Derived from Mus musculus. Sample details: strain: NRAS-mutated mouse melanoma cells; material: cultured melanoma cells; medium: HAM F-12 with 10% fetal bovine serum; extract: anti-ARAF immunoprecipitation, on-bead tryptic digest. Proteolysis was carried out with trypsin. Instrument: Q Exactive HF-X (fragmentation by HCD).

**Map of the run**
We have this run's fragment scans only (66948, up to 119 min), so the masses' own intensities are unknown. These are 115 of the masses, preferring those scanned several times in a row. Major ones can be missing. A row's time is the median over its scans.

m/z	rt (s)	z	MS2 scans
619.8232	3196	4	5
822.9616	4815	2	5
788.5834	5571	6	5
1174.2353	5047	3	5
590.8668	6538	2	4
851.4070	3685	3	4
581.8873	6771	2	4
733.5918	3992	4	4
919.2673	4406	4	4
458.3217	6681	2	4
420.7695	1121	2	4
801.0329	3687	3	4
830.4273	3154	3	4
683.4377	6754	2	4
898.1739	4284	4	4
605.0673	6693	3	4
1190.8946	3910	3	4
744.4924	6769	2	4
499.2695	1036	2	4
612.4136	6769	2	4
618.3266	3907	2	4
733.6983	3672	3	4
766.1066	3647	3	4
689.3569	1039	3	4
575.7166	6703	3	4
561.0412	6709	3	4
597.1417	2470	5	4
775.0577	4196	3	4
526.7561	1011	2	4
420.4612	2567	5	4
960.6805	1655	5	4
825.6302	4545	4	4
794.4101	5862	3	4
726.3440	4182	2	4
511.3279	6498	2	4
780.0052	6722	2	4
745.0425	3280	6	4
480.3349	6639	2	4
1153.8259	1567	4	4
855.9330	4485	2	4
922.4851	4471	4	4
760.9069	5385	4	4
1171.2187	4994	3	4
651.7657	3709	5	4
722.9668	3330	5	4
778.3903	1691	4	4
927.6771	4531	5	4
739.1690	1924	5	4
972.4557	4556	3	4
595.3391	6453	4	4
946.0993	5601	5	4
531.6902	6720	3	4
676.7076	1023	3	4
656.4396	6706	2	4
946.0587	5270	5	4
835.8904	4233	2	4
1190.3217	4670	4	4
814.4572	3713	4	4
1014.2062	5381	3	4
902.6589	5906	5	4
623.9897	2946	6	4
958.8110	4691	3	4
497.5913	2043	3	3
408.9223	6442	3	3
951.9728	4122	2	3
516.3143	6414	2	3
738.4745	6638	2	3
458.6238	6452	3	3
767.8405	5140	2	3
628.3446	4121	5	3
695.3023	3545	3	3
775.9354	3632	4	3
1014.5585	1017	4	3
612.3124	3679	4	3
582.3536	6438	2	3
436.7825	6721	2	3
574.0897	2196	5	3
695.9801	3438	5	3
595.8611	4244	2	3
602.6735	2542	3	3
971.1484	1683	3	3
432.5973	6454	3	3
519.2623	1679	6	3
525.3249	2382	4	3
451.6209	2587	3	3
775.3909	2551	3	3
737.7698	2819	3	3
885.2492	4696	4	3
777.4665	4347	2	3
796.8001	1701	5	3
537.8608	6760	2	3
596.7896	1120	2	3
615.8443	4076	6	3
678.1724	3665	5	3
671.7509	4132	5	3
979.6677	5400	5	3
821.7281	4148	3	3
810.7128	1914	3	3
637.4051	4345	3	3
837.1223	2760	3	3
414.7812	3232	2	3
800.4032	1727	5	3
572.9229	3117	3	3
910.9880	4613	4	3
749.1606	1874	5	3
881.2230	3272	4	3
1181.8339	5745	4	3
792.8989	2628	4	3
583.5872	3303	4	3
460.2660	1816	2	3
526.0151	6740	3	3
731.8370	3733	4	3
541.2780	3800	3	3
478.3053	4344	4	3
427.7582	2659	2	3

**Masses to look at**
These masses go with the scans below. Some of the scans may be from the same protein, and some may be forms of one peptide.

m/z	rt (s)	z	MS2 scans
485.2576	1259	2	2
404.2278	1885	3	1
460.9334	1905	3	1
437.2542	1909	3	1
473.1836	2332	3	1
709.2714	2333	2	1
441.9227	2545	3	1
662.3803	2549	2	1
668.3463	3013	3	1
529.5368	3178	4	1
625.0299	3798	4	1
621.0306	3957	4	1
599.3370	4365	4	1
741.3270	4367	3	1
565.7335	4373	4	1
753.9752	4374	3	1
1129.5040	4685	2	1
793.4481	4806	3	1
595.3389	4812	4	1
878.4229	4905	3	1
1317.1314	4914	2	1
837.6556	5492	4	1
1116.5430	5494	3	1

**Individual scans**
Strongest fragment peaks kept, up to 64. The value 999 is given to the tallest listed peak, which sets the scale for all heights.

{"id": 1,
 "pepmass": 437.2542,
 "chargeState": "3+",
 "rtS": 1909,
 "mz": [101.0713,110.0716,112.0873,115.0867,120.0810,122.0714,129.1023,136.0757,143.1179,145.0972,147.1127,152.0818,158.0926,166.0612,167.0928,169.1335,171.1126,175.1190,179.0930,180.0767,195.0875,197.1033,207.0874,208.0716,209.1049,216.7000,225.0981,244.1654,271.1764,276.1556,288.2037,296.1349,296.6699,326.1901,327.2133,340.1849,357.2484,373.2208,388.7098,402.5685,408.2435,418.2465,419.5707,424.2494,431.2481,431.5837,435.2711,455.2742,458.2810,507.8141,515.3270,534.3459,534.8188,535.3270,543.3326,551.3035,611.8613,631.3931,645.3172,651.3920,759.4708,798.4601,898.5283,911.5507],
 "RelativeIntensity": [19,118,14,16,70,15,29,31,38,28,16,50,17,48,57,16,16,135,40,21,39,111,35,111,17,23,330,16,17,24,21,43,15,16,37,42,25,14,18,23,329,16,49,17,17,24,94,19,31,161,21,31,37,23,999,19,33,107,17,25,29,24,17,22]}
Putative peptide: SHAVRQPVFLR, probability 0.99
Source protein: HECT domain E3 ubiquitin protein ligase 4 (Hectd4, E9Q2E4)
Marked peaks:
immonium Q	101.0713
immonium H	110.0716
immonium R-NH3	112.0873
immonium F	120.0810
internal AV-CO	143.1179
y1-NH3	158.0926
internal AV	171.1126
y1	175.1190
a2	197.1033
b2-H2O	207.0874
internal HA	209.1049
b2	225.0981
y2-NH3	271.1764
b5++	276.1556
y2	288.2037
b3	296.1349
internal AVR	327.2133
b6++	340.1849
b7++	388.7098
y10+++	408.2435
y3-NH3	418.2465
prec-H2O+++	431.2481
prec-H2O+++ isotope	431.5837
y3	435.2711
internal AVRQ	455.2742
y7++	458.2810
y8++	507.8141
y9-NH3++	534.8188
y9++	543.3326
b5	551.3035
y10++	611.8613
y5	631.3931
y7-NH3	898.5283

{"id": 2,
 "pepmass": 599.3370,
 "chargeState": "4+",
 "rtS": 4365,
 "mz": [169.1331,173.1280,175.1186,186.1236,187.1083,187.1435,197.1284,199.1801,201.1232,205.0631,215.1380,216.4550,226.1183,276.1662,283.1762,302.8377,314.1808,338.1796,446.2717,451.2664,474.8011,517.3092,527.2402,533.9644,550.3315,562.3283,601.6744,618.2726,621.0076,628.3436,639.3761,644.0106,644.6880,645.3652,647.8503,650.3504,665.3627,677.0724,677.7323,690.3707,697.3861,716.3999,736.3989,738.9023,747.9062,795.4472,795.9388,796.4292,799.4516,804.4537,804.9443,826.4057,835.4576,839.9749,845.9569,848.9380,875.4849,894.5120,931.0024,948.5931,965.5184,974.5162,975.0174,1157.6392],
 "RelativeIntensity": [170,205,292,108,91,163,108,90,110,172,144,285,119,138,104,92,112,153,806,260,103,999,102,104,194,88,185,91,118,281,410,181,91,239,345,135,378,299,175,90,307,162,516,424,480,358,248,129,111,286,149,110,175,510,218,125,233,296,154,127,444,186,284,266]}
Putative peptide: SLM[Oxidation]NRAELLLHVTIAAQAGLTR, probability 0.99
Source protein: HECT domain E3 ubiquitin protein ligase 4 (Hectd4, E9Q2E4)
Marked peaks:
a2	173.1280
y1	175.1186
y3-H2O++	186.1236
internal TI-CO	187.1435
internal TI-H2O	197.1284
b2	201.1232
internal TI	215.1380
y2	276.1662
y6-H2O++	314.1808
internal HVT	338.1796
y4	446.2717
internal LHVT	451.2664
y5	517.3092
y6-NH3	628.3436
y6	645.3652
b11++	647.8503
b18+++	650.3504
b12++	697.3861
y7	716.3999
b13-H2O++	738.9023
b13++	747.9062
b14-H2O++	795.4472
b14-NH3++	795.9388
b14++	804.4537
b15++	839.9749
b16++	875.4849
b17-NH3++	931.0024
b10	1157.6392

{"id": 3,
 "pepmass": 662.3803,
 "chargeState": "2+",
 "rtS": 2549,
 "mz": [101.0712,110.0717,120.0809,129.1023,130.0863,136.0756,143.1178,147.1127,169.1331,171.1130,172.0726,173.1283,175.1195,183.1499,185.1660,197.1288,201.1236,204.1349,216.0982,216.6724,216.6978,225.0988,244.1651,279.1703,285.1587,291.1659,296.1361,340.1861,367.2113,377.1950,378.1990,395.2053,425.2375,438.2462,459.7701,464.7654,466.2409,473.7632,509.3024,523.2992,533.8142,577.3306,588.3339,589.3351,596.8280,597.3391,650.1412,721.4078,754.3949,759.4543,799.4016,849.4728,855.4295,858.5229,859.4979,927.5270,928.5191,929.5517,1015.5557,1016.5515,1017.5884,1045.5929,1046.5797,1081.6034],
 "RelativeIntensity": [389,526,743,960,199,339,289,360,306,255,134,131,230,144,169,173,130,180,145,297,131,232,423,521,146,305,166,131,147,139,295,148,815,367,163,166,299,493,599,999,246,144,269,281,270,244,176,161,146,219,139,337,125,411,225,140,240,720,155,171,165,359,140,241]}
Putative peptide: VASHAVRQPVFL, probability 0.99
Source protein: HECT domain E3 ubiquitin protein ligase 4 (Hectd4, E9Q2E4)
Marked peaks:
immonium Q	101.0712
immonium H	110.0717
immonium F	120.0809
a2	143.1178
internal PV-CO	169.1331
b2	171.1130
internal PV	197.1288
internal SH	225.0988
y2	279.1703
internal ASH	296.1361
a4	367.2113
b4-H2O	377.1950
b4	395.2053
b8++	425.2375
a5	438.2462
b9-H2O++	464.7654
b5	466.2409
b9++	473.7632
b10++	523.2992
y9++	533.8142
y10++	577.3306
b11++	596.8280
b7	721.4078
y6	759.4543
b8	849.4728
y7	858.5229
b9-H2O	928.5191
y8	929.5517
b10	1045.5929

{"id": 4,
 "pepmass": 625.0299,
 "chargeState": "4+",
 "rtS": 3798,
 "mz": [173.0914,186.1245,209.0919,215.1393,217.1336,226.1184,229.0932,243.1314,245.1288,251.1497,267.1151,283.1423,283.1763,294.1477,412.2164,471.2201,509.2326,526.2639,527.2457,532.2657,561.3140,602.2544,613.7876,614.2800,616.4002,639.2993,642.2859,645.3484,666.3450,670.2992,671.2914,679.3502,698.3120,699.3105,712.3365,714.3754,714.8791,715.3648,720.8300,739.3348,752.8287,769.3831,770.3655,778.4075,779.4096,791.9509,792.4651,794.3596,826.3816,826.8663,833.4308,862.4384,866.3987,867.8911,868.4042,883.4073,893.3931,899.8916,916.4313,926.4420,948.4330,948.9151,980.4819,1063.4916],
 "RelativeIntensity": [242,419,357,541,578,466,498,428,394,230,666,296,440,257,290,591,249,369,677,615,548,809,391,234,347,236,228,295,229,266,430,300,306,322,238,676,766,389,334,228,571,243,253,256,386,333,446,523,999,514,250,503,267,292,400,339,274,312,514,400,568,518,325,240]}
Putative peptide: LENNMPFFYDYHFNENKM[Oxidation]K, probability 0.99
Source protein: HECT domain E3 ubiquitin protein ligase 4 (Hectd4, E9Q2E4)
Marked peaks:
a2	215.1393
b2	243.1314
y2	294.1477
b4	471.2201
b5	602.2544
y9++	613.7876
y10-CH4SO++	639.2993
y10++	671.2914
b6	699.3105
y11-CH4SO++	720.8300
y11++	752.8287
y7-CH4SO	862.4384
y13-CH4SO++	867.8911
y13++	899.8916
y7	926.4420
y14++	948.4330
y8	1063.4916

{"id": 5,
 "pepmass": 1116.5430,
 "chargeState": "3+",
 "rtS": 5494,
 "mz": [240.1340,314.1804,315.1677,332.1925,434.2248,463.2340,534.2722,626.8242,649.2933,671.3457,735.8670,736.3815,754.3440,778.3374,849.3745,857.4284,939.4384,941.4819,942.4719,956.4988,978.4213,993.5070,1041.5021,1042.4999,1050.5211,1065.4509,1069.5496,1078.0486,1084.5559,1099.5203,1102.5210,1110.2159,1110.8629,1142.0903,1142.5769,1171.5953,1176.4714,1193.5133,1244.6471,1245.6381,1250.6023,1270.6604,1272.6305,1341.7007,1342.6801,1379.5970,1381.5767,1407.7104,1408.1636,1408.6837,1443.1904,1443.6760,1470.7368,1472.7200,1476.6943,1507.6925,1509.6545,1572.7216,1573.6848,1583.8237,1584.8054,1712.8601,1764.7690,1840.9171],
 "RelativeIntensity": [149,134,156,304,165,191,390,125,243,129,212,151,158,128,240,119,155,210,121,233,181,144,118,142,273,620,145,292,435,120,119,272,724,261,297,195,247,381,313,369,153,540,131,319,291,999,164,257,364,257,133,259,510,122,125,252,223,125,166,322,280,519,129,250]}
Putative peptide: LNAMERQLQSVAELEQKWQSEAEDAMQGK, probability 0.99
Source protein: HECT domain E3 ubiquitin protein ligase 4 (Hectd4, E9Q2E4)
Marked peaks:
y3-H2O	314.1804
y3-NH3	315.1677
y3	332.1925
y4	463.2340
y5	534.2722
b11-H2O++	626.8242
y6	649.2933
b12++	671.3457
b13++	735.8670
y13++	754.3440
y7	778.3374
y8	849.3745
y16++	939.4384
b8	956.4988
y9	978.4213
y10	1065.4509
b18-NH3++	1069.5496
b18++	1078.0486
b9	1084.5559
prec-NH3+++	1110.8629
b19++	1142.0903
b10	1171.5953
y11-NH3	1176.4714
y11	1193.5133
b11	1270.6604
b12	1341.7007
y12	1379.5970
b25++	1443.1904
b13	1470.7368
y13	1507.6925
b27++	1572.7216
b14	1583.8237
b15	1712.8601
y15	1764.7690
b16	1840.9171

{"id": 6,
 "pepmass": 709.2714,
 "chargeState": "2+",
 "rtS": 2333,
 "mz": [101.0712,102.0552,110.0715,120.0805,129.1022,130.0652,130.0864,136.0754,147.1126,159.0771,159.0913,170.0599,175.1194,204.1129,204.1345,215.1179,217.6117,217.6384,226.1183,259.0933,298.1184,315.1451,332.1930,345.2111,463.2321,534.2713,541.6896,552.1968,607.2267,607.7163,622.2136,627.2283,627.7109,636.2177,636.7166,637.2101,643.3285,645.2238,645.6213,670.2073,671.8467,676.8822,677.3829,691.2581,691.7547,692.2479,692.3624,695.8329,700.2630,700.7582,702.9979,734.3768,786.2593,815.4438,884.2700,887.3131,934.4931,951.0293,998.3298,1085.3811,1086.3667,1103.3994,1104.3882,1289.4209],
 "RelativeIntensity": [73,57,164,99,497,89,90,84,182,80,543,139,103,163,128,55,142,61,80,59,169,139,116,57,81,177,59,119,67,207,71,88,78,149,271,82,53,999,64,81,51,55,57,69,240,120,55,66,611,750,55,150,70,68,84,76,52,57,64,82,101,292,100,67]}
Relative to scan 5, the neutral mass is about 1930.08 Da lighter. Shared peaks include that scan's y3, y4 and y5.
Putative peptide: WQSEAEDAMQGK with a calcium ion in place of two protons (+37.947 Da); the site is not settled, probability 0.90
Source protein: HECT domain E3 ubiquitin protein ligase 4 (Hectd4, E9Q2E4)
Marked peaks:
immonium Q	101.0712
immonium E	102.0552
y1-H2O	129.1022
y1-NH3	130.0864
y1	147.1126
immonium W	159.0913
y2	204.1345
b2-NH3	298.1184
b2	315.1451
y3	332.1930
y4	463.2321
y5	534.2713
y10++	552.1968
y11-H2O++	607.2267
y11-NH3++	607.7163
prec-H2O++	700.2630
prec-NH3++	700.7582
b7	884.2700
y8	887.3131
y10-H2O	1085.3811
y10	1103.3994

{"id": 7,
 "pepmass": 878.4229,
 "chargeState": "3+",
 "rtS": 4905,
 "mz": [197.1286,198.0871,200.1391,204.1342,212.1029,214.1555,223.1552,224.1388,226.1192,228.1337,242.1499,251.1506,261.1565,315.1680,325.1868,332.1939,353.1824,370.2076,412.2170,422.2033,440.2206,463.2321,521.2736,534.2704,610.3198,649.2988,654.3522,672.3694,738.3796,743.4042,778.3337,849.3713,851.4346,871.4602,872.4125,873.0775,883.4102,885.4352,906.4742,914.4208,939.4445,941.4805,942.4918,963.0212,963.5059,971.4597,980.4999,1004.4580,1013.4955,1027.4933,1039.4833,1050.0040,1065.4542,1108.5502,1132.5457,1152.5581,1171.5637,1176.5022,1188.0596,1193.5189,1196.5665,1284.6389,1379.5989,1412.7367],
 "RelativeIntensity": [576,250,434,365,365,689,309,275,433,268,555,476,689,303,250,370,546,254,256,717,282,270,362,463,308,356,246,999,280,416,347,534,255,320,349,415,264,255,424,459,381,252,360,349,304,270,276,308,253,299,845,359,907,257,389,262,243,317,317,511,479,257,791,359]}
Against scan 5, this peptide measures about 714.36 Da lighter. Recurring here: scan 5's y5, y6, y7, y8, y10, y11, y12 and y16++.
Putative peptide: QLQSVAELEQKWQSEAEDAMQGK, probability 0.99
Source protein: HECT domain E3 ubiquitin protein ligase 4 (Hectd4, E9Q2E4)
Marked peaks:
y2	204.1342
a2	214.1555
b2-H2O	224.1388
b2	242.1499
y3-NH3	315.1680
y3	332.1939
b3-NH3	353.1824
b3	370.2076
b4-NH3	440.2206
y4	463.2321
y5	534.2704
b6-NH3	610.3198
y6	649.2988
b7-H2O	738.3796
y7	778.3337
y8	849.3713
prec-H2O+++	872.4125
y16++	939.4445
b9-H2O	980.4999
y18++	1039.4833
y10	1065.4542
b10-H2O	1108.5502
y20++	1132.5457
y11-NH3	1176.5022
y21-NH3++	1188.0596
y11	1193.5189
y21++	1196.5665
y12	1379.5989

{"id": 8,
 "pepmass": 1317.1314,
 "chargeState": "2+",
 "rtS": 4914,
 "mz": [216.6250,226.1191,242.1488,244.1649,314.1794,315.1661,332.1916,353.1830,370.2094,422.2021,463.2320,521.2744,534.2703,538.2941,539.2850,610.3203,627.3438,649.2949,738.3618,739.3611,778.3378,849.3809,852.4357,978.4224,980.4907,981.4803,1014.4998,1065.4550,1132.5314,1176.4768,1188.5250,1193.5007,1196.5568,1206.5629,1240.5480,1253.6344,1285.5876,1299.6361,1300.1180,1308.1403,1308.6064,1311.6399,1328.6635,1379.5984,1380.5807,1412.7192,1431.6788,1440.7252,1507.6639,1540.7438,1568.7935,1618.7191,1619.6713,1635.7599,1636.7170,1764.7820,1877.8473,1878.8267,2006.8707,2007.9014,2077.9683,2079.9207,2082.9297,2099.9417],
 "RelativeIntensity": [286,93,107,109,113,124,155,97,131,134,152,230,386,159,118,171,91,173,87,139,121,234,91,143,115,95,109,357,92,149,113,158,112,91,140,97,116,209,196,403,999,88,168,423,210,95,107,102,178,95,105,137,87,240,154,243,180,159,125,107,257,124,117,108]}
The same neutral mass as scan 7, in a different charge state and at about the same time. Shared peaks include scan 7's y6, y7, y8, y10, y11, y12, y20++ and y21++.
Putative peptide: QLQSVAELEQKWQSEAEDAMQGK, probability 0.99
Source protein: HECT domain E3 ubiquitin protein ligase 4 (Hectd4, E9Q2E4)
Marked peaks:
b2	242.1488
y3-H2O	314.1794
y3-NH3	315.1661
y3	332.1916
b3-NH3	353.1830
b3	370.2094
y4	463.2320
y5	534.2703
b5-H2O	538.2941
b5-NH3	539.2850
b6-NH3	610.3203
b6	627.3438
y6	649.2949
b7-NH3	739.3611
y7	778.3378
y8	849.3809
b8-NH3	852.4357
y9	978.4224
b9-H2O	980.4907
b9-NH3	981.4803
y10	1065.4550
y20++	1132.5314
y11-NH3	1176.4768
y11	1193.5007
y21++	1196.5568
b21-H2O++	1206.5629
prec-H2O++	1308.1403
prec-NH3++	1308.6064
y12	1379.5984
b12	1440.7252
y13	1507.6639
b13	1568.7935
y14-NH3	1618.7191
y14	1635.7599
y15	1764.7820
y16	1877.8473
y18	2077.9683
b18-NH3	2082.9297

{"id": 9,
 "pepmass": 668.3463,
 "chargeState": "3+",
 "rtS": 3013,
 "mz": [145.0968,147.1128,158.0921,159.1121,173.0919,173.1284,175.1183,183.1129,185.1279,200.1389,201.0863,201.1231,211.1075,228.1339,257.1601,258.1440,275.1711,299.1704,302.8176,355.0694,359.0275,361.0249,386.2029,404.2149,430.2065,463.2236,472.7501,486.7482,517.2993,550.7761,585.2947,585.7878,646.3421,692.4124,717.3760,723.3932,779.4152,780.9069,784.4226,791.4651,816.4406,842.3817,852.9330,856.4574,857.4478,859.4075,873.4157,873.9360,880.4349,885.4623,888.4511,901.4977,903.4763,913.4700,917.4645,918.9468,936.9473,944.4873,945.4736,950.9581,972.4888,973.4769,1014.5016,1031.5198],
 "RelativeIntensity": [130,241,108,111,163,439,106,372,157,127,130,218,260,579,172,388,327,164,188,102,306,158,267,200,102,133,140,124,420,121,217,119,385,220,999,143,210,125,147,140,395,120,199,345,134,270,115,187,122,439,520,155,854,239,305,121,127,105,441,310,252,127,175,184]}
Putative peptide: LNAM[Oxidation]ERQLQSVAELEQK, probability 0.99
Source protein: HECT domain E3 ubiquitin protein ligase 4 (Hectd4, E9Q2E4)
Marked peaks:
y1	147.1128
internal AE-CO	173.0919
a2	200.1389
internal AE	201.0863
b2-NH3	211.1075
b2	228.1339
y2-H2O	257.1601
y2-NH3	258.1440
y2	275.1711
b3	299.1704
y3-H2O	386.2029
y3	404.2149
b7++	430.2065
b8++	486.7482
y4	517.2993
b9++	550.7761
b10-H2O++	585.2947
b10-NH3++	585.7878
y5	646.3421
y6	717.3760
y13++	779.4152
y7	816.4406
b7-NH3	842.3817
y14++	852.9330
b7	859.4075
y8-H2O	885.4623
y15++	888.4511
y8	903.4763
y16-CH4SO++	913.4700
y16-NH3++	936.9473
y16++	945.4736
b8	972.4888
y9-NH3	1014.5016

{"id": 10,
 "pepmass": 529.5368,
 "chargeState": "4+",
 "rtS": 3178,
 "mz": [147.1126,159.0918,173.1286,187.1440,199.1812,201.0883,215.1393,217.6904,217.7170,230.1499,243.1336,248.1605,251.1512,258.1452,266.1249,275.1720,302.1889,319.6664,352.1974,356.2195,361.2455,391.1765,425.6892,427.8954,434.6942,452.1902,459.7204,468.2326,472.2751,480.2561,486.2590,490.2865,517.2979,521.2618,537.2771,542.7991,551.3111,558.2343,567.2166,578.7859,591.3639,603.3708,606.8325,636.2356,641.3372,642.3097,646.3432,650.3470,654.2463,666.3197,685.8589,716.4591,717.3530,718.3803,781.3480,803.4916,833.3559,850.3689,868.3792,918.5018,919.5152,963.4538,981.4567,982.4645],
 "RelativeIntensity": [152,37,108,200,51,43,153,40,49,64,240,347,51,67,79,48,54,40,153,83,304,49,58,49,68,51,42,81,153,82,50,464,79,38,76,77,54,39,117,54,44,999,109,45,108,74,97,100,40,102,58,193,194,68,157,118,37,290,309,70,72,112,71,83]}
Relative to scan 9, the neutral mass is about 112.10 Da heavier. Recurring here: scan 9's y1, y2, y4 and y5. Moved by the same mass, divided by the ion's charge: that scan's b7++ to 486.2590 (b8++ here), b8++ to 542.7991 (b9++ here), b9++ to 606.8325 (b10++ here).
Putative peptide: KLNAMERQLQSVAELEQK, probability 0.90
Source protein: HECT domain E3 ubiquitin protein ligase 4 (Hectd4, E9Q2E4)
Marked peaks:
y1	147.1126
y2-NH3	258.1452
y2	275.1720
b8++	486.2590
y4	517.2979
b9++	542.7991
b10++	606.8325
b11-H2O++	641.3372
y5	646.3432
b11++	650.3470
Looks chimeric with: TLHQGEDSLLELTK (3+), giving b2 215.1393, y2 248.1605, b3 352.1974, y3 361.2455, b4 480.2561, y4 490.2865, b5 537.2771, y5 603.3708, b6 666.3197, y6 716.4591, b7 781.3480, y7 803.4916, b8 868.3792

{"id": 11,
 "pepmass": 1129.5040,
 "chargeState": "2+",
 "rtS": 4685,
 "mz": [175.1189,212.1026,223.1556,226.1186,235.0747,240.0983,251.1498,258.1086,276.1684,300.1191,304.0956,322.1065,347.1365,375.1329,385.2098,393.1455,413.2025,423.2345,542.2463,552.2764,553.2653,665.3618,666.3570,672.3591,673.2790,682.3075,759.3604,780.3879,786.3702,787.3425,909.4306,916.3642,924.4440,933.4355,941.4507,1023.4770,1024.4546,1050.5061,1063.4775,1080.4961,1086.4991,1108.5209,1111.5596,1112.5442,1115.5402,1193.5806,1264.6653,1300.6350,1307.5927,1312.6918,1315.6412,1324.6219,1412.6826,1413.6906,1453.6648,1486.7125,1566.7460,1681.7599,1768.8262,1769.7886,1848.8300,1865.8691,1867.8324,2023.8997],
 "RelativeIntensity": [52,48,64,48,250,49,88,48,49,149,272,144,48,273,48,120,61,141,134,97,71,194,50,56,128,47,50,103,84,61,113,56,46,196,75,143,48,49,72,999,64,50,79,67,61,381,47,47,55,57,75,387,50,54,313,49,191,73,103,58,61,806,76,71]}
Putative peptide: SM[Oxidation]SAPSDLEMIGNEDLEFTR, probability 0.99
Source protein: HECT domain E3 ubiquitin protein ligase 4 (Hectd4, E9Q2E4)
Marked peaks:
y1	175.1189
b2	235.0747
b3-CH4SO	258.1086
y2	276.1684
internal PSD	300.1191
b3-H2O	304.0956
b3	322.1065
b4-H2O	375.1329
b4	393.1455
internal PSDL	413.2025
y3	423.2345
internal PSDLE	542.2463
y4	552.2764
y5	665.3618
y6	780.3879
y7	909.4306
b9-H2O	916.3642
y16++	933.4355
y8	1023.4770
y9-NH3	1063.4775
y9	1080.4961
y10	1193.5806
y11-NH3	1307.5927
y11	1324.6219
y12	1453.6648
y13	1566.7460
y14	1681.7599
y16-NH3	1848.8300
y16	1865.8691

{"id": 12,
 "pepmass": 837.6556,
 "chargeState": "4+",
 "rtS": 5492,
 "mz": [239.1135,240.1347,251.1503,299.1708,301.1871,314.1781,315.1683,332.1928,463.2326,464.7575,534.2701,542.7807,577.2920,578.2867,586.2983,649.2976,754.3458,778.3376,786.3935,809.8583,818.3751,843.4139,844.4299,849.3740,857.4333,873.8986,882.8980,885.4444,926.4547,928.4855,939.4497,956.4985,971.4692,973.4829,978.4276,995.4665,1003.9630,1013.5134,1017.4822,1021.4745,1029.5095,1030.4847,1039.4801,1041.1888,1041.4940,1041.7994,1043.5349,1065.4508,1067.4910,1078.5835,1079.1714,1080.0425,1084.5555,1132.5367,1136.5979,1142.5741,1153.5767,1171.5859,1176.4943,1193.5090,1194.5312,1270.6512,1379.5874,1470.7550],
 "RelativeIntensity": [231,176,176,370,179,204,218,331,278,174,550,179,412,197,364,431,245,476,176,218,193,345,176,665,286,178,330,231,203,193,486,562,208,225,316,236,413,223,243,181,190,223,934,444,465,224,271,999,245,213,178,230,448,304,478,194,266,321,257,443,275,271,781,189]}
Same neutral mass as scan 5, in a different charge state and at about the same time. Shared peaks include that scan's y6, y7, y8, y9, y10, y11, y12 and y13++.
Putative peptide: LNAMERQLQSVAELEQKWQSEAEDAMQGK, probability 0.99
Source protein: HECT domain E3 ubiquitin protein ligase 4 (Hectd4, E9Q2E4)
Marked peaks:
b3	299.1708
y3-NH3	315.1683
y3	332.1928
y4	463.2326
y5	534.2701
b9++	542.7807
b10-H2O++	577.2920
b10++	586.2983
y6	649.2976
y13++	754.3458
y7	778.3376
y14-NH3++	809.8583
y14++	818.3751
b7	843.4139
y8	849.3740
b22+++	857.4333
y15-H2O++	873.8986
y15++	882.8980
b8	956.4985
y9	978.4276
y17++	1003.9630
y18-H2O++	1030.4847
y18++	1039.4801
y10	1065.4508
b9	1084.5555
y20++	1132.5367
b10-H2O	1153.5767
b10	1171.5859
y11-NH3	1176.4943
y11	1193.5090
b11	1270.6512
y12	1379.5874

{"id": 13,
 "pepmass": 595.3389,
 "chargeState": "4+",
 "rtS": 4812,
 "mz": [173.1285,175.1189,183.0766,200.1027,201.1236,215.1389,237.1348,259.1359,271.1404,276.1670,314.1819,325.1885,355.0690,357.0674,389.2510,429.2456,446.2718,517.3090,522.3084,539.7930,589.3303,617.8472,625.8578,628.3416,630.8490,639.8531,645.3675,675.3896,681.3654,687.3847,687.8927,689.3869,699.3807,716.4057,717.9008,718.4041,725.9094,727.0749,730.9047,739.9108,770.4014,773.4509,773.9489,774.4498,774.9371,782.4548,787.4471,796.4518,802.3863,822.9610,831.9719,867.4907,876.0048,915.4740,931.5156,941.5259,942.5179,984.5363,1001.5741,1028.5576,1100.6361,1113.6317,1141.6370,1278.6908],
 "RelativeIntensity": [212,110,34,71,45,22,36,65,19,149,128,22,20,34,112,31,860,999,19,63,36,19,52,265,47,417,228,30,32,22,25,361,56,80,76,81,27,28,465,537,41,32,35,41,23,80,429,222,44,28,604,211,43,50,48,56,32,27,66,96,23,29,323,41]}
Against scan 2, this peptide measures about 15.99 Da lighter. Shared peaks include scan 2's b2, y1, y2, y4, y5, y6 and y7. Shifted by that mass, divided by the ion's charge: that scan's b10 to 1141.6370, b11++ to 639.8531, b12++ to 689.3869, b13++ to 739.9108, b14++ to 796.4518.
Putative peptide: SLMNRAELLLHVTIAAQAGLTR, probability 0.99
Source protein: HECT domain E3 ubiquitin protein ligase 4 (Hectd4, E9Q2E4)
Marked peaks:
a2	173.1285
y1	175.1189
internal AQ	200.1027
b2	201.1236
internal TI	215.1389
internal HV	237.1348
internal AAQ	271.1404
y2	276.1670
y6-H2O++	314.1819
y3	389.2510
y4-NH3	429.2456
y4	446.2718
y5	517.3090
y6-NH3	628.3416
b11-H2O++	630.8490
b11++	639.8531
y6	645.3675
b12++	689.3869
y7-NH3	699.3807
y7	716.4057
b13-H2O++	730.9047
b13++	739.9108
y8	787.4471
b14++	796.4518
b7	802.3863
b15-H2O++	822.9610
b15++	831.9719
b16++	867.4907
b8	915.4740
b17++	931.5156
y10	1001.5741
b9	1028.5576
y11	1100.6361
b10	1141.6370
b11	1278.6908

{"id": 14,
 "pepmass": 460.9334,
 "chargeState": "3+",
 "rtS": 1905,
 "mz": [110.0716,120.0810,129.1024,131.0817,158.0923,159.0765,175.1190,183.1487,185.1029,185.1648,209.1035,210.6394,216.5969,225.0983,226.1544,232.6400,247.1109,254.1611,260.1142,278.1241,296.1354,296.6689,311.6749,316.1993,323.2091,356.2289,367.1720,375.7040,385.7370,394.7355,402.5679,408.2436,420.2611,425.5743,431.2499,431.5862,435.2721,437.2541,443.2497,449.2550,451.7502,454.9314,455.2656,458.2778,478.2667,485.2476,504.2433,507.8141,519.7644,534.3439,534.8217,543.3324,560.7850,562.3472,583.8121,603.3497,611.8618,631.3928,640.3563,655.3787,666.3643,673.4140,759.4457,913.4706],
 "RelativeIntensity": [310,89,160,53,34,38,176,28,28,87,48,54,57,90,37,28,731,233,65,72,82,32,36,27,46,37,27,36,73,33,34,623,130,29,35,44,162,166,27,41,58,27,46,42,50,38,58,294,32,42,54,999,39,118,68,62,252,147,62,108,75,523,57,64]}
Against scan 1, this peptide measures about 71.04 Da heavier. Recurring here: scan 1's y1, y3, y5, y7++, y8++, y9++, y10++ and y10+++. Shifted by that mass, divided by the ion's charge: scan 1's b2 to 296.1354 (b3 here), b3 to 367.1720 (b4 here), b5++ to 311.6749 (b6++ here), b6++ to 375.7040 (b7++ here).
Putative peptide: ASHAVRQPVFLR, probability 0.99
Source protein: HECT domain E3 ubiquitin protein ligase 4 (Hectd4, E9Q2E4)
Marked peaks:
immonium H	110.0716
immonium F	120.0810
a2	131.0817
y1-NH3	158.0923
b2	159.0765
y1	175.1190
internal HA	209.1035
internal SH	225.0983
b3-H2O	278.1241
b3	296.1354
b6++	311.6749
y5++	316.1993
b4	367.1720
b7++	375.7040
y10+++	408.2436
y3	435.2721
y11+++	437.2541
prec-H2O+++	454.9314
y7++	458.2778
y8++	507.8141
y4	534.3439
y9-NH3++	534.8217
y9++	543.3324
y10-NH3++	603.3497
y10++	611.8618
y5	631.3928
y11++	655.3787
y6	759.4457

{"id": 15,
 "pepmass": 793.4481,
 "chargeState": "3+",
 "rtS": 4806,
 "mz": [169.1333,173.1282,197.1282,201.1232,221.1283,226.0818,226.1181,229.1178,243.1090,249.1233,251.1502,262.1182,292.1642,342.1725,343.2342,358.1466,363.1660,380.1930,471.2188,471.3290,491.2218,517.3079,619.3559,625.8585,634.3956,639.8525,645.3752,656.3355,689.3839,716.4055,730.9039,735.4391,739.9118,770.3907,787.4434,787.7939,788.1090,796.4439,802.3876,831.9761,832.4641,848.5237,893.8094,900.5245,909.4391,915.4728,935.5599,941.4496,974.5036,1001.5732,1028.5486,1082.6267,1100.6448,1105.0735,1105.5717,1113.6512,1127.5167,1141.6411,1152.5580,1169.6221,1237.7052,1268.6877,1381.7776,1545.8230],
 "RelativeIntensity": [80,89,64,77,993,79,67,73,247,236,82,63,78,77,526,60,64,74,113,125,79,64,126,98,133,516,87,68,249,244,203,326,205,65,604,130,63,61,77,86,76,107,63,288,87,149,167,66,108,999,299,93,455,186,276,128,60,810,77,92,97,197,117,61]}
Same neutral mass as scan 13, at another charge and at about the same time. The peaks in common include that scan's b13++, b15++, y5, y6, y7, y8, y10 and y11.
Putative peptide: SLMNRAELLLHVTIAAQAGLTR, probability 0.99
Source protein: HECT domain E3 ubiquitin protein ligase 4 (Hectd4, E9Q2E4)
Marked peaks:
a2	173.1282
b2	201.1232
internal LH	251.1502
y5	517.3079
y12++	619.3559
b11++	639.8525
y6	645.3752
b12++	689.3839
y7	716.4055
b13-H2O++	730.9039
b13++	739.9118
y8	787.4434
b7	802.3876
b15++	831.9761
y9	900.5245
b8	915.4728
y10	1001.5732
b9	1028.5486
y11-H2O	1082.6267
y11	1100.6448
a10	1113.6512
b10	1141.6411
y12	1237.7052

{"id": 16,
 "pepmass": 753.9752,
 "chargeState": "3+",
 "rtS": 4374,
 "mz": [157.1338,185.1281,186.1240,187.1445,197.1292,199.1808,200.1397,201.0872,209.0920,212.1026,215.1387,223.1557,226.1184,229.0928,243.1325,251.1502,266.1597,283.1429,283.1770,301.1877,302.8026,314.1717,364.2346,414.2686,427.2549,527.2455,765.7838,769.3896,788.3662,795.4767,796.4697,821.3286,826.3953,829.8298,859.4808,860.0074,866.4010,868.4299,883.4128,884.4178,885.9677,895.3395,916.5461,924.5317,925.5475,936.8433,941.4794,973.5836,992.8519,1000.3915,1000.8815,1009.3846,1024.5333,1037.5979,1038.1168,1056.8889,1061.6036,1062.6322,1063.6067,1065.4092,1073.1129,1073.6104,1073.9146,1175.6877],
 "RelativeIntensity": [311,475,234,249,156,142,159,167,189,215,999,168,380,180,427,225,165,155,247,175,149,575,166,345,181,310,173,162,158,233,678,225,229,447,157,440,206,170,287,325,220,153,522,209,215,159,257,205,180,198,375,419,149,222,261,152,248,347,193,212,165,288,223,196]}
Putative peptide: LENNMPFFYDYHFNENK, carrying a calcium ion in place of two protons (+37.947 Da) at an undetermined site, probability 0.40
Source protein: HECT domain E3 ubiquitin protein ligase 4 (Hectd4, E9Q2E4), if the peptide is right
Marked peaks:
a2	215.1387
b2	243.1325
y6	788.3662
y12++	829.8298
y13++	895.3395
b15++	1000.3915
y15-NH3++	1000.8815
y15++	1009.3846
y16-NH3++	1065.4092
y16++	1073.9146

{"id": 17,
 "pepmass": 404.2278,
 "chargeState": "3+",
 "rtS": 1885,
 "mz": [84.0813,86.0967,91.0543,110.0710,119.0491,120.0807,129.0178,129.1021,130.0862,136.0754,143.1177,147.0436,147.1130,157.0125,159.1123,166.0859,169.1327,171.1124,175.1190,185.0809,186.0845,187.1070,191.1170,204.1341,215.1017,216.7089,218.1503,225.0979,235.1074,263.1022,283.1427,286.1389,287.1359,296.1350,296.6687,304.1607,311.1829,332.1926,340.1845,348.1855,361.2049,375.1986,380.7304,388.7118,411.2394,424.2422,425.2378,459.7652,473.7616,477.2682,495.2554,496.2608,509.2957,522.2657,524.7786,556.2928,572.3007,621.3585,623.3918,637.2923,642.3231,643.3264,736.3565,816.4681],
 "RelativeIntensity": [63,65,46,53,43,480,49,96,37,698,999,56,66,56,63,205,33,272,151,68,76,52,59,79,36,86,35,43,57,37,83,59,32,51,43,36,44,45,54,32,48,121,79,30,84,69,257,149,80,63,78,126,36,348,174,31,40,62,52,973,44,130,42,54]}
Against scan 3, the neutral mass is about 113.08 Da lighter. Shared peaks include scan 3's b2, b8++ and b9++. Shifted by that mass, divided by the ion's charge: scan 3's y2 to 166.0859 (y1 here), y8 to 816.4681 (y7 here), y9++ to 477.2682 (y8++ here).
Putative peptide: VASHAVRQPVF, probability 0.99
Source protein: HECT domain E3 ubiquitin protein ligase 4 (Hectd4, E9Q2E4)
Marked peaks:
immonium H	110.0710
immonium F	120.0807
a2	143.1177
y1	166.0859
b2	171.1124
internal ASH	296.1350
b7++	361.2049
b8++	425.2378
b9++	473.7616
y8++	477.2682
y7	816.4681

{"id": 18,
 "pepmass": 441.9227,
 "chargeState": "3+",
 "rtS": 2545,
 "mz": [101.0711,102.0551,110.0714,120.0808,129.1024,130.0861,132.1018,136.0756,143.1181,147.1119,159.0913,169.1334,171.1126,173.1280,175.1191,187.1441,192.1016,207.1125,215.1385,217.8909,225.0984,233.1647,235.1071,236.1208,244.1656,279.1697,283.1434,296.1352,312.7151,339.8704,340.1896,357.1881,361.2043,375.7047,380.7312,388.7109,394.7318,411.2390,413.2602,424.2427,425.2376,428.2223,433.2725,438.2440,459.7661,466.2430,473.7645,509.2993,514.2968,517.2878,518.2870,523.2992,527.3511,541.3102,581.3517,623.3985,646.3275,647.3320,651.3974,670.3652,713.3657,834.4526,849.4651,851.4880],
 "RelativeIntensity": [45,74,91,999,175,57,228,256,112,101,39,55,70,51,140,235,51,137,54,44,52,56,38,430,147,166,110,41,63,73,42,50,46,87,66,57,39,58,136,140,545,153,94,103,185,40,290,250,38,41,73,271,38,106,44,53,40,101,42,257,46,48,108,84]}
Same neutral mass as scan 3, in a different charge state and at about the same time. The peaks in common include scan 3's b2, b5, b8, b8++, b9++, b10++ and y2.
Putative peptide: VASHAVRQPVFL, probability 0.99
Source protein: HECT domain E3 ubiquitin protein ligase 4 (Hectd4, E9Q2E4)
Marked peaks:
immonium Q	101.0711
immonium H	110.0714
immonium F	120.0808
y1	132.1018
a2	143.1181
b2	171.1126
y2	279.1697
internal ASH	296.1352
b7++	361.2043
b8++	425.2376
a5	438.2440
b5	466.2430
b9++	473.7645
b10-H2O++	514.2968
b10++	523.2992
b8	849.4651

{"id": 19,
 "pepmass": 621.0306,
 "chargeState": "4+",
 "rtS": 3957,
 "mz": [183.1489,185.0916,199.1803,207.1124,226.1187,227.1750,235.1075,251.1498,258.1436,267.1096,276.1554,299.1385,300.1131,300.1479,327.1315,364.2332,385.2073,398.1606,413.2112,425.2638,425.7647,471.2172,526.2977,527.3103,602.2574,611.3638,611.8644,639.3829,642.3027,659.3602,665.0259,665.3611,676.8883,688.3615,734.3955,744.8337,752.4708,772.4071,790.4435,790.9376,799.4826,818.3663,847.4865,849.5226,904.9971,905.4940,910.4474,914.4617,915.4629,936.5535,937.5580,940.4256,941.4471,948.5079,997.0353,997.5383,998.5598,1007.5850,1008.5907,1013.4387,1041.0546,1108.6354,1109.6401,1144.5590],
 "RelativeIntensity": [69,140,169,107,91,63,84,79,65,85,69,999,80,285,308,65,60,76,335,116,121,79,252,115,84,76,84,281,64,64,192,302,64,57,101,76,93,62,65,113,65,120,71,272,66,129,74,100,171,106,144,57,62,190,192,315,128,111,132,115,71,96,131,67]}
Relative to scan 4, this peptide measures about 16.00 Da lighter. The peaks in common include scan 4's b4 and b5. Shifted by that mass, divided by the ion's charge: scan 4's y7 to 910.4474, y11++ to 744.8337, y14++ to 940.4256.
Putative peptide: LENNMPFFYDYHFNENKMK, probability 0.90
Source protein: HECT domain E3 ubiquitin protein ligase 4 (Hectd4, E9Q2E4)
Marked peaks:
b4	471.2172
b5	602.2574
y11++	744.8337
y12++	818.3663
y7	910.4474
y14++	940.4256

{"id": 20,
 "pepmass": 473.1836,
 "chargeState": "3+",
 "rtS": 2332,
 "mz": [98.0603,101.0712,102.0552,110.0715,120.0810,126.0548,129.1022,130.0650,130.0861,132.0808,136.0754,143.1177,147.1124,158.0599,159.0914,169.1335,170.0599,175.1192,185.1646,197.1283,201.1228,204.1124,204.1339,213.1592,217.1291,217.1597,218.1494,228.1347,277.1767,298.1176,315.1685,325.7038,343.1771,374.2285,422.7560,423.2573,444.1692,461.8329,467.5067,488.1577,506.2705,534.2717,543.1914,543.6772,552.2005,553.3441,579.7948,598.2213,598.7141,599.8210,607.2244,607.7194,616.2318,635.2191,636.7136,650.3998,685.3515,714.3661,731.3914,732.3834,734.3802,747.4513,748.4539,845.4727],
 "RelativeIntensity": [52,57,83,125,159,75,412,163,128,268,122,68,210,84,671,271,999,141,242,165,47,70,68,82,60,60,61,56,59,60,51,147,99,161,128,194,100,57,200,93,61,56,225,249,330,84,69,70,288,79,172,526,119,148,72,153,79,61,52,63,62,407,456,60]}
The same neutral mass as scan 6, in a different charge state and at about the same time. A modification may sit on another residue here, which would move the fragments between the two sites. Shared peaks include that scan's y1, y2, y5 and y10++.
Putative peptide: WQSEAEDAMQGK + a calcium ion in place of two protons (+37.947 Da) (site open), probability 0.90
Source protein: HECT domain E3 ubiquitin protein ligase 4 (Hectd4, E9Q2E4)
Marked peaks:
immonium Q	101.0712
immonium E	102.0552
y1-H2O	129.1022
y1-NH3	130.0861
y1	147.1124
immonium W	159.0914
y2	204.1339
b2-NH3	298.1176
y3-NH3	315.1685
y8++	444.1692
prec-NH3+++	467.5067
y5	534.2717
y10-H2O++	543.1914
y10++	552.2005
y11-H2O++	607.2244
y11-NH3++	607.7194
y11++	616.2318

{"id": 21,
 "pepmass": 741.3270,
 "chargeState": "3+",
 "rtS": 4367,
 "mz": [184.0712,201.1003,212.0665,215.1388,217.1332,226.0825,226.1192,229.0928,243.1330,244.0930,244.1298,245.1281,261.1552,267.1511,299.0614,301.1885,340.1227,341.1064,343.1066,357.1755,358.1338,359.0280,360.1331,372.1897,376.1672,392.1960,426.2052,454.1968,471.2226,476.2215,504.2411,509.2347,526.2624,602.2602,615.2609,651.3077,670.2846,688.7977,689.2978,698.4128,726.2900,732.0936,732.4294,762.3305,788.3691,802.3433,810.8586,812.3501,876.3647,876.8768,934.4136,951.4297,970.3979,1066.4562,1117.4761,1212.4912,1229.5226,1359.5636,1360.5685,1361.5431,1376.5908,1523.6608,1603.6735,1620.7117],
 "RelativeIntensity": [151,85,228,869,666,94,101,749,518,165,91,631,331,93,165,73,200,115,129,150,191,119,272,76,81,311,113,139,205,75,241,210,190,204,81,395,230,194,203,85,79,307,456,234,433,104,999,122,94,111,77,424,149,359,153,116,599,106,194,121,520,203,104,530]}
Compared with scan 19, this peptide measures about 259.13 Da lighter. Shared peaks include scan 19's b4 and b5. Shifted by that mass, divided by the ion's charge: scan 19's y7 to 651.3077 (y5 here), y11++ to 615.2609 (y9++ here), y12++ to 688.7977 (y10++ here), y14++ to 810.8586 (y12++ here).
Putative peptide: LENNMPFFYDYHFNENK, probability 0.99
Source protein: HECT domain E3 ubiquitin protein ligase 4 (Hectd4, E9Q2E4)
Marked peaks:
a2	215.1388
internal PF-CO	217.1332
internal EN-H2O	226.0825
internal NN	229.0928
b2	243.1330
internal EN	244.0930
y2-NH3	244.1298
internal PF	245.1281
y2	261.1552
internal ENN-H2O	340.1227
b3	357.1755
internal ENN	358.1338
internal NNM	360.1331
y3-H2O	372.1897
internal MPF	376.1672
internal PFF	392.1960
b4-NH3	454.1968
b4	471.2226
y7++	476.2215
y4	504.2411
b5	602.2602
y9++	615.2609
y5	651.3077
internal PFFYD	670.2846
y10++	688.7977
y10++ isotope	689.2978
y11++	762.3305
y6	788.3691
y12-NH3++	802.3433
y12++	810.8586
y7-NH3	934.4136
y7	951.4297
y8	1066.4562
y9-NH3	1212.4912
y9	1229.5226
y10-NH3	1359.5636
y10	1376.5908
y11	1523.6608
y12-NH3	1603.6735
y12	1620.7117

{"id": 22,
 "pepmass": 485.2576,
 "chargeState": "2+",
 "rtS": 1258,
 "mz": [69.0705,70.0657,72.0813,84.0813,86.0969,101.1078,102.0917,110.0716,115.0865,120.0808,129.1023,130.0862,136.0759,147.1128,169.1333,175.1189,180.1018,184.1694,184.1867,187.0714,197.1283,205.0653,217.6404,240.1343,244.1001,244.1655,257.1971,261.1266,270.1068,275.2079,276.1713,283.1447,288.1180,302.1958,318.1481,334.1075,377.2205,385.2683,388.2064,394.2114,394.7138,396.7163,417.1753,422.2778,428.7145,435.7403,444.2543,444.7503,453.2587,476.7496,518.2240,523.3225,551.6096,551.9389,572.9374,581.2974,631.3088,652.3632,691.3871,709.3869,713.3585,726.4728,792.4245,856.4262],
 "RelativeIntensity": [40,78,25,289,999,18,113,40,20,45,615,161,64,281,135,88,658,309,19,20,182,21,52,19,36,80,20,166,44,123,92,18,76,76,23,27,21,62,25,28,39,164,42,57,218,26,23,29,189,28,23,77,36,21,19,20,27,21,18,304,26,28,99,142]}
Putative peptide: IM[Oxidation]GETFKK, probability 0.99
Source protein: HECT domain E3 ubiquitin protein ligase 4 (Hectd4, E9Q2E4)
Marked peaks:
immonium K-NH3	84.0813
immonium L/I	86.0969
immonium K	101.1078
immonium F	120.0808
y1-H2O	129.1023
y1-NH3	130.0862
y1	147.1128
b2-CH4SO	197.1283
y2-H2O	257.1971
b2	261.1266
internal GET-H2O	270.1068
y2	275.2079
internal GET	288.1180
b3	318.1481
internal M[Oxidation]GE	334.1075
internal TFK	377.2205
y7-CH4SO++	396.7163
y3	422.2778
y7++	428.7145
prec-CH4SO++	453.2587
y4	523.3225
b6-CH4SO	631.3088
y5	652.3632
y6	709.3869
y7-CH4SO	792.4245
y7	856.4262

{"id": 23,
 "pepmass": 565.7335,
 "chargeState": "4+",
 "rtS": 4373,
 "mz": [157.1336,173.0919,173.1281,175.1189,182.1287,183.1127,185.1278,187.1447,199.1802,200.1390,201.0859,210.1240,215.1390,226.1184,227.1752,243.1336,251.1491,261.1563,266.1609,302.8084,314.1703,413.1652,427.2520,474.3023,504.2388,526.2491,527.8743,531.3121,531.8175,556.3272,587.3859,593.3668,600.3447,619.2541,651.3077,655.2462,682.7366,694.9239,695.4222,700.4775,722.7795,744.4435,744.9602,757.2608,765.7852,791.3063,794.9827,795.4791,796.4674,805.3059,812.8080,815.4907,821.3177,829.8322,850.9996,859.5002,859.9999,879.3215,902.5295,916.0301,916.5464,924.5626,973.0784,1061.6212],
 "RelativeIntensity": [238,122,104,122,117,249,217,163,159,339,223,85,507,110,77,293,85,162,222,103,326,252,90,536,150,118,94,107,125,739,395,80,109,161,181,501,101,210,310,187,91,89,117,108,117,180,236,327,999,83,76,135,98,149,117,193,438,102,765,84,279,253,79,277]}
Putative peptide: LENNMPFFYDYHFNENK with a calcium ion in place of two protons (+37.947 Da); the site is not settled, probability 0.40
Source protein: HECT domain E3 ubiquitin protein ligase 4 (Hectd4, E9Q2E4), if the peptide is right
Marked peaks:
a2	215.1390
b2	243.1336
y2	261.1563
y4	504.2388
y5	651.3077
b12++	805.3059
y12-NH3++	821.3177
y12++	829.8322

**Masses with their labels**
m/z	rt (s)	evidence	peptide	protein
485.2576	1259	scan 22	IM[Oxidation]GETFKK	Hectd4
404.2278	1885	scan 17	VASHAVRQPVF	Hectd4
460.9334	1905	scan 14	ASHAVRQPVFLR	Hectd4
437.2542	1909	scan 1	SHAVRQPVFLR	Hectd4
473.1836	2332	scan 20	WQSEAEDAMQGK + a calcium ion in place of two protons (+37.947 Da) (site open)	Hectd4
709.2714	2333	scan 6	WQSEAEDAMQGK plus a calcium ion in place of two protons (+37.947 Da), site not determined	Hectd4
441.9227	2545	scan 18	VASHAVRQPVFL	Hectd4
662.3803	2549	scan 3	VASHAVRQPVFL	Hectd4
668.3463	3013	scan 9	LNAM[Oxidation]ERQLQSVAELEQK	Hectd4
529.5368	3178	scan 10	KLNAMERQLQSVAELEQK	Hectd4
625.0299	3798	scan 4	LENNMPFFYDYHFNENKM[Oxidation]K	Hectd4
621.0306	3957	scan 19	LENNMPFFYDYHFNENKMK	Hectd4
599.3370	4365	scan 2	SLM[Oxidation]NRAELLLHVTIAAQAGLTR	Hectd4
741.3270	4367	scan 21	LENNMPFFYDYHFNENK	Hectd4
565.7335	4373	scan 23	LENNMPFFYDYHFNENK, carrying a calcium ion in place of two protons (+37.947 Da) at an undetermined site (only a guess)	Hectd4, if the peptide is right
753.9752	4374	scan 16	LENNMPFFYDYHFNENK with a calcium ion in place of two protons (+37.947 Da); the site is not settled (only a guess)	Hectd4, if the peptide is right
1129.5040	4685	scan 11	SM[Oxidation]SAPSDLEMIGNEDLEFTR	Hectd4
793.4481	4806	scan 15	SLMNRAELLLHVTIAAQAGLTR	Hectd4
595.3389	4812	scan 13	SLMNRAELLLHVTIAAQAGLTR	Hectd4
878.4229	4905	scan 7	QLQSVAELEQKWQSEAEDAMQGK	Hectd4
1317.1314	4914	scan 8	QLQSVAELEQKWQSEAEDAMQGK	Hectd4
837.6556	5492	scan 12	LNAMERQLQSVAELEQKWQSEAEDAMQGK	Hectd4
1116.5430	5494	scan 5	LNAMERQLQSVAELEQKWQSEAEDAMQGK	Hectd4

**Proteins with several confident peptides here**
- Scans 1, 2, 3, 4, 5, 6, 7, 8, 9, 10, 11, 12, 13, 14, 15, 17, 18, 19, 20, 21 and 22: 14 peptides of HECT domain E3 ubiquitin protein ligase 4 (Hectd4, E9Q2E4). These scans cover residues 1366-1421, 1474-1495 and 1515-1547 of its 4418 residues. Scans 16 and 23 may belong here too.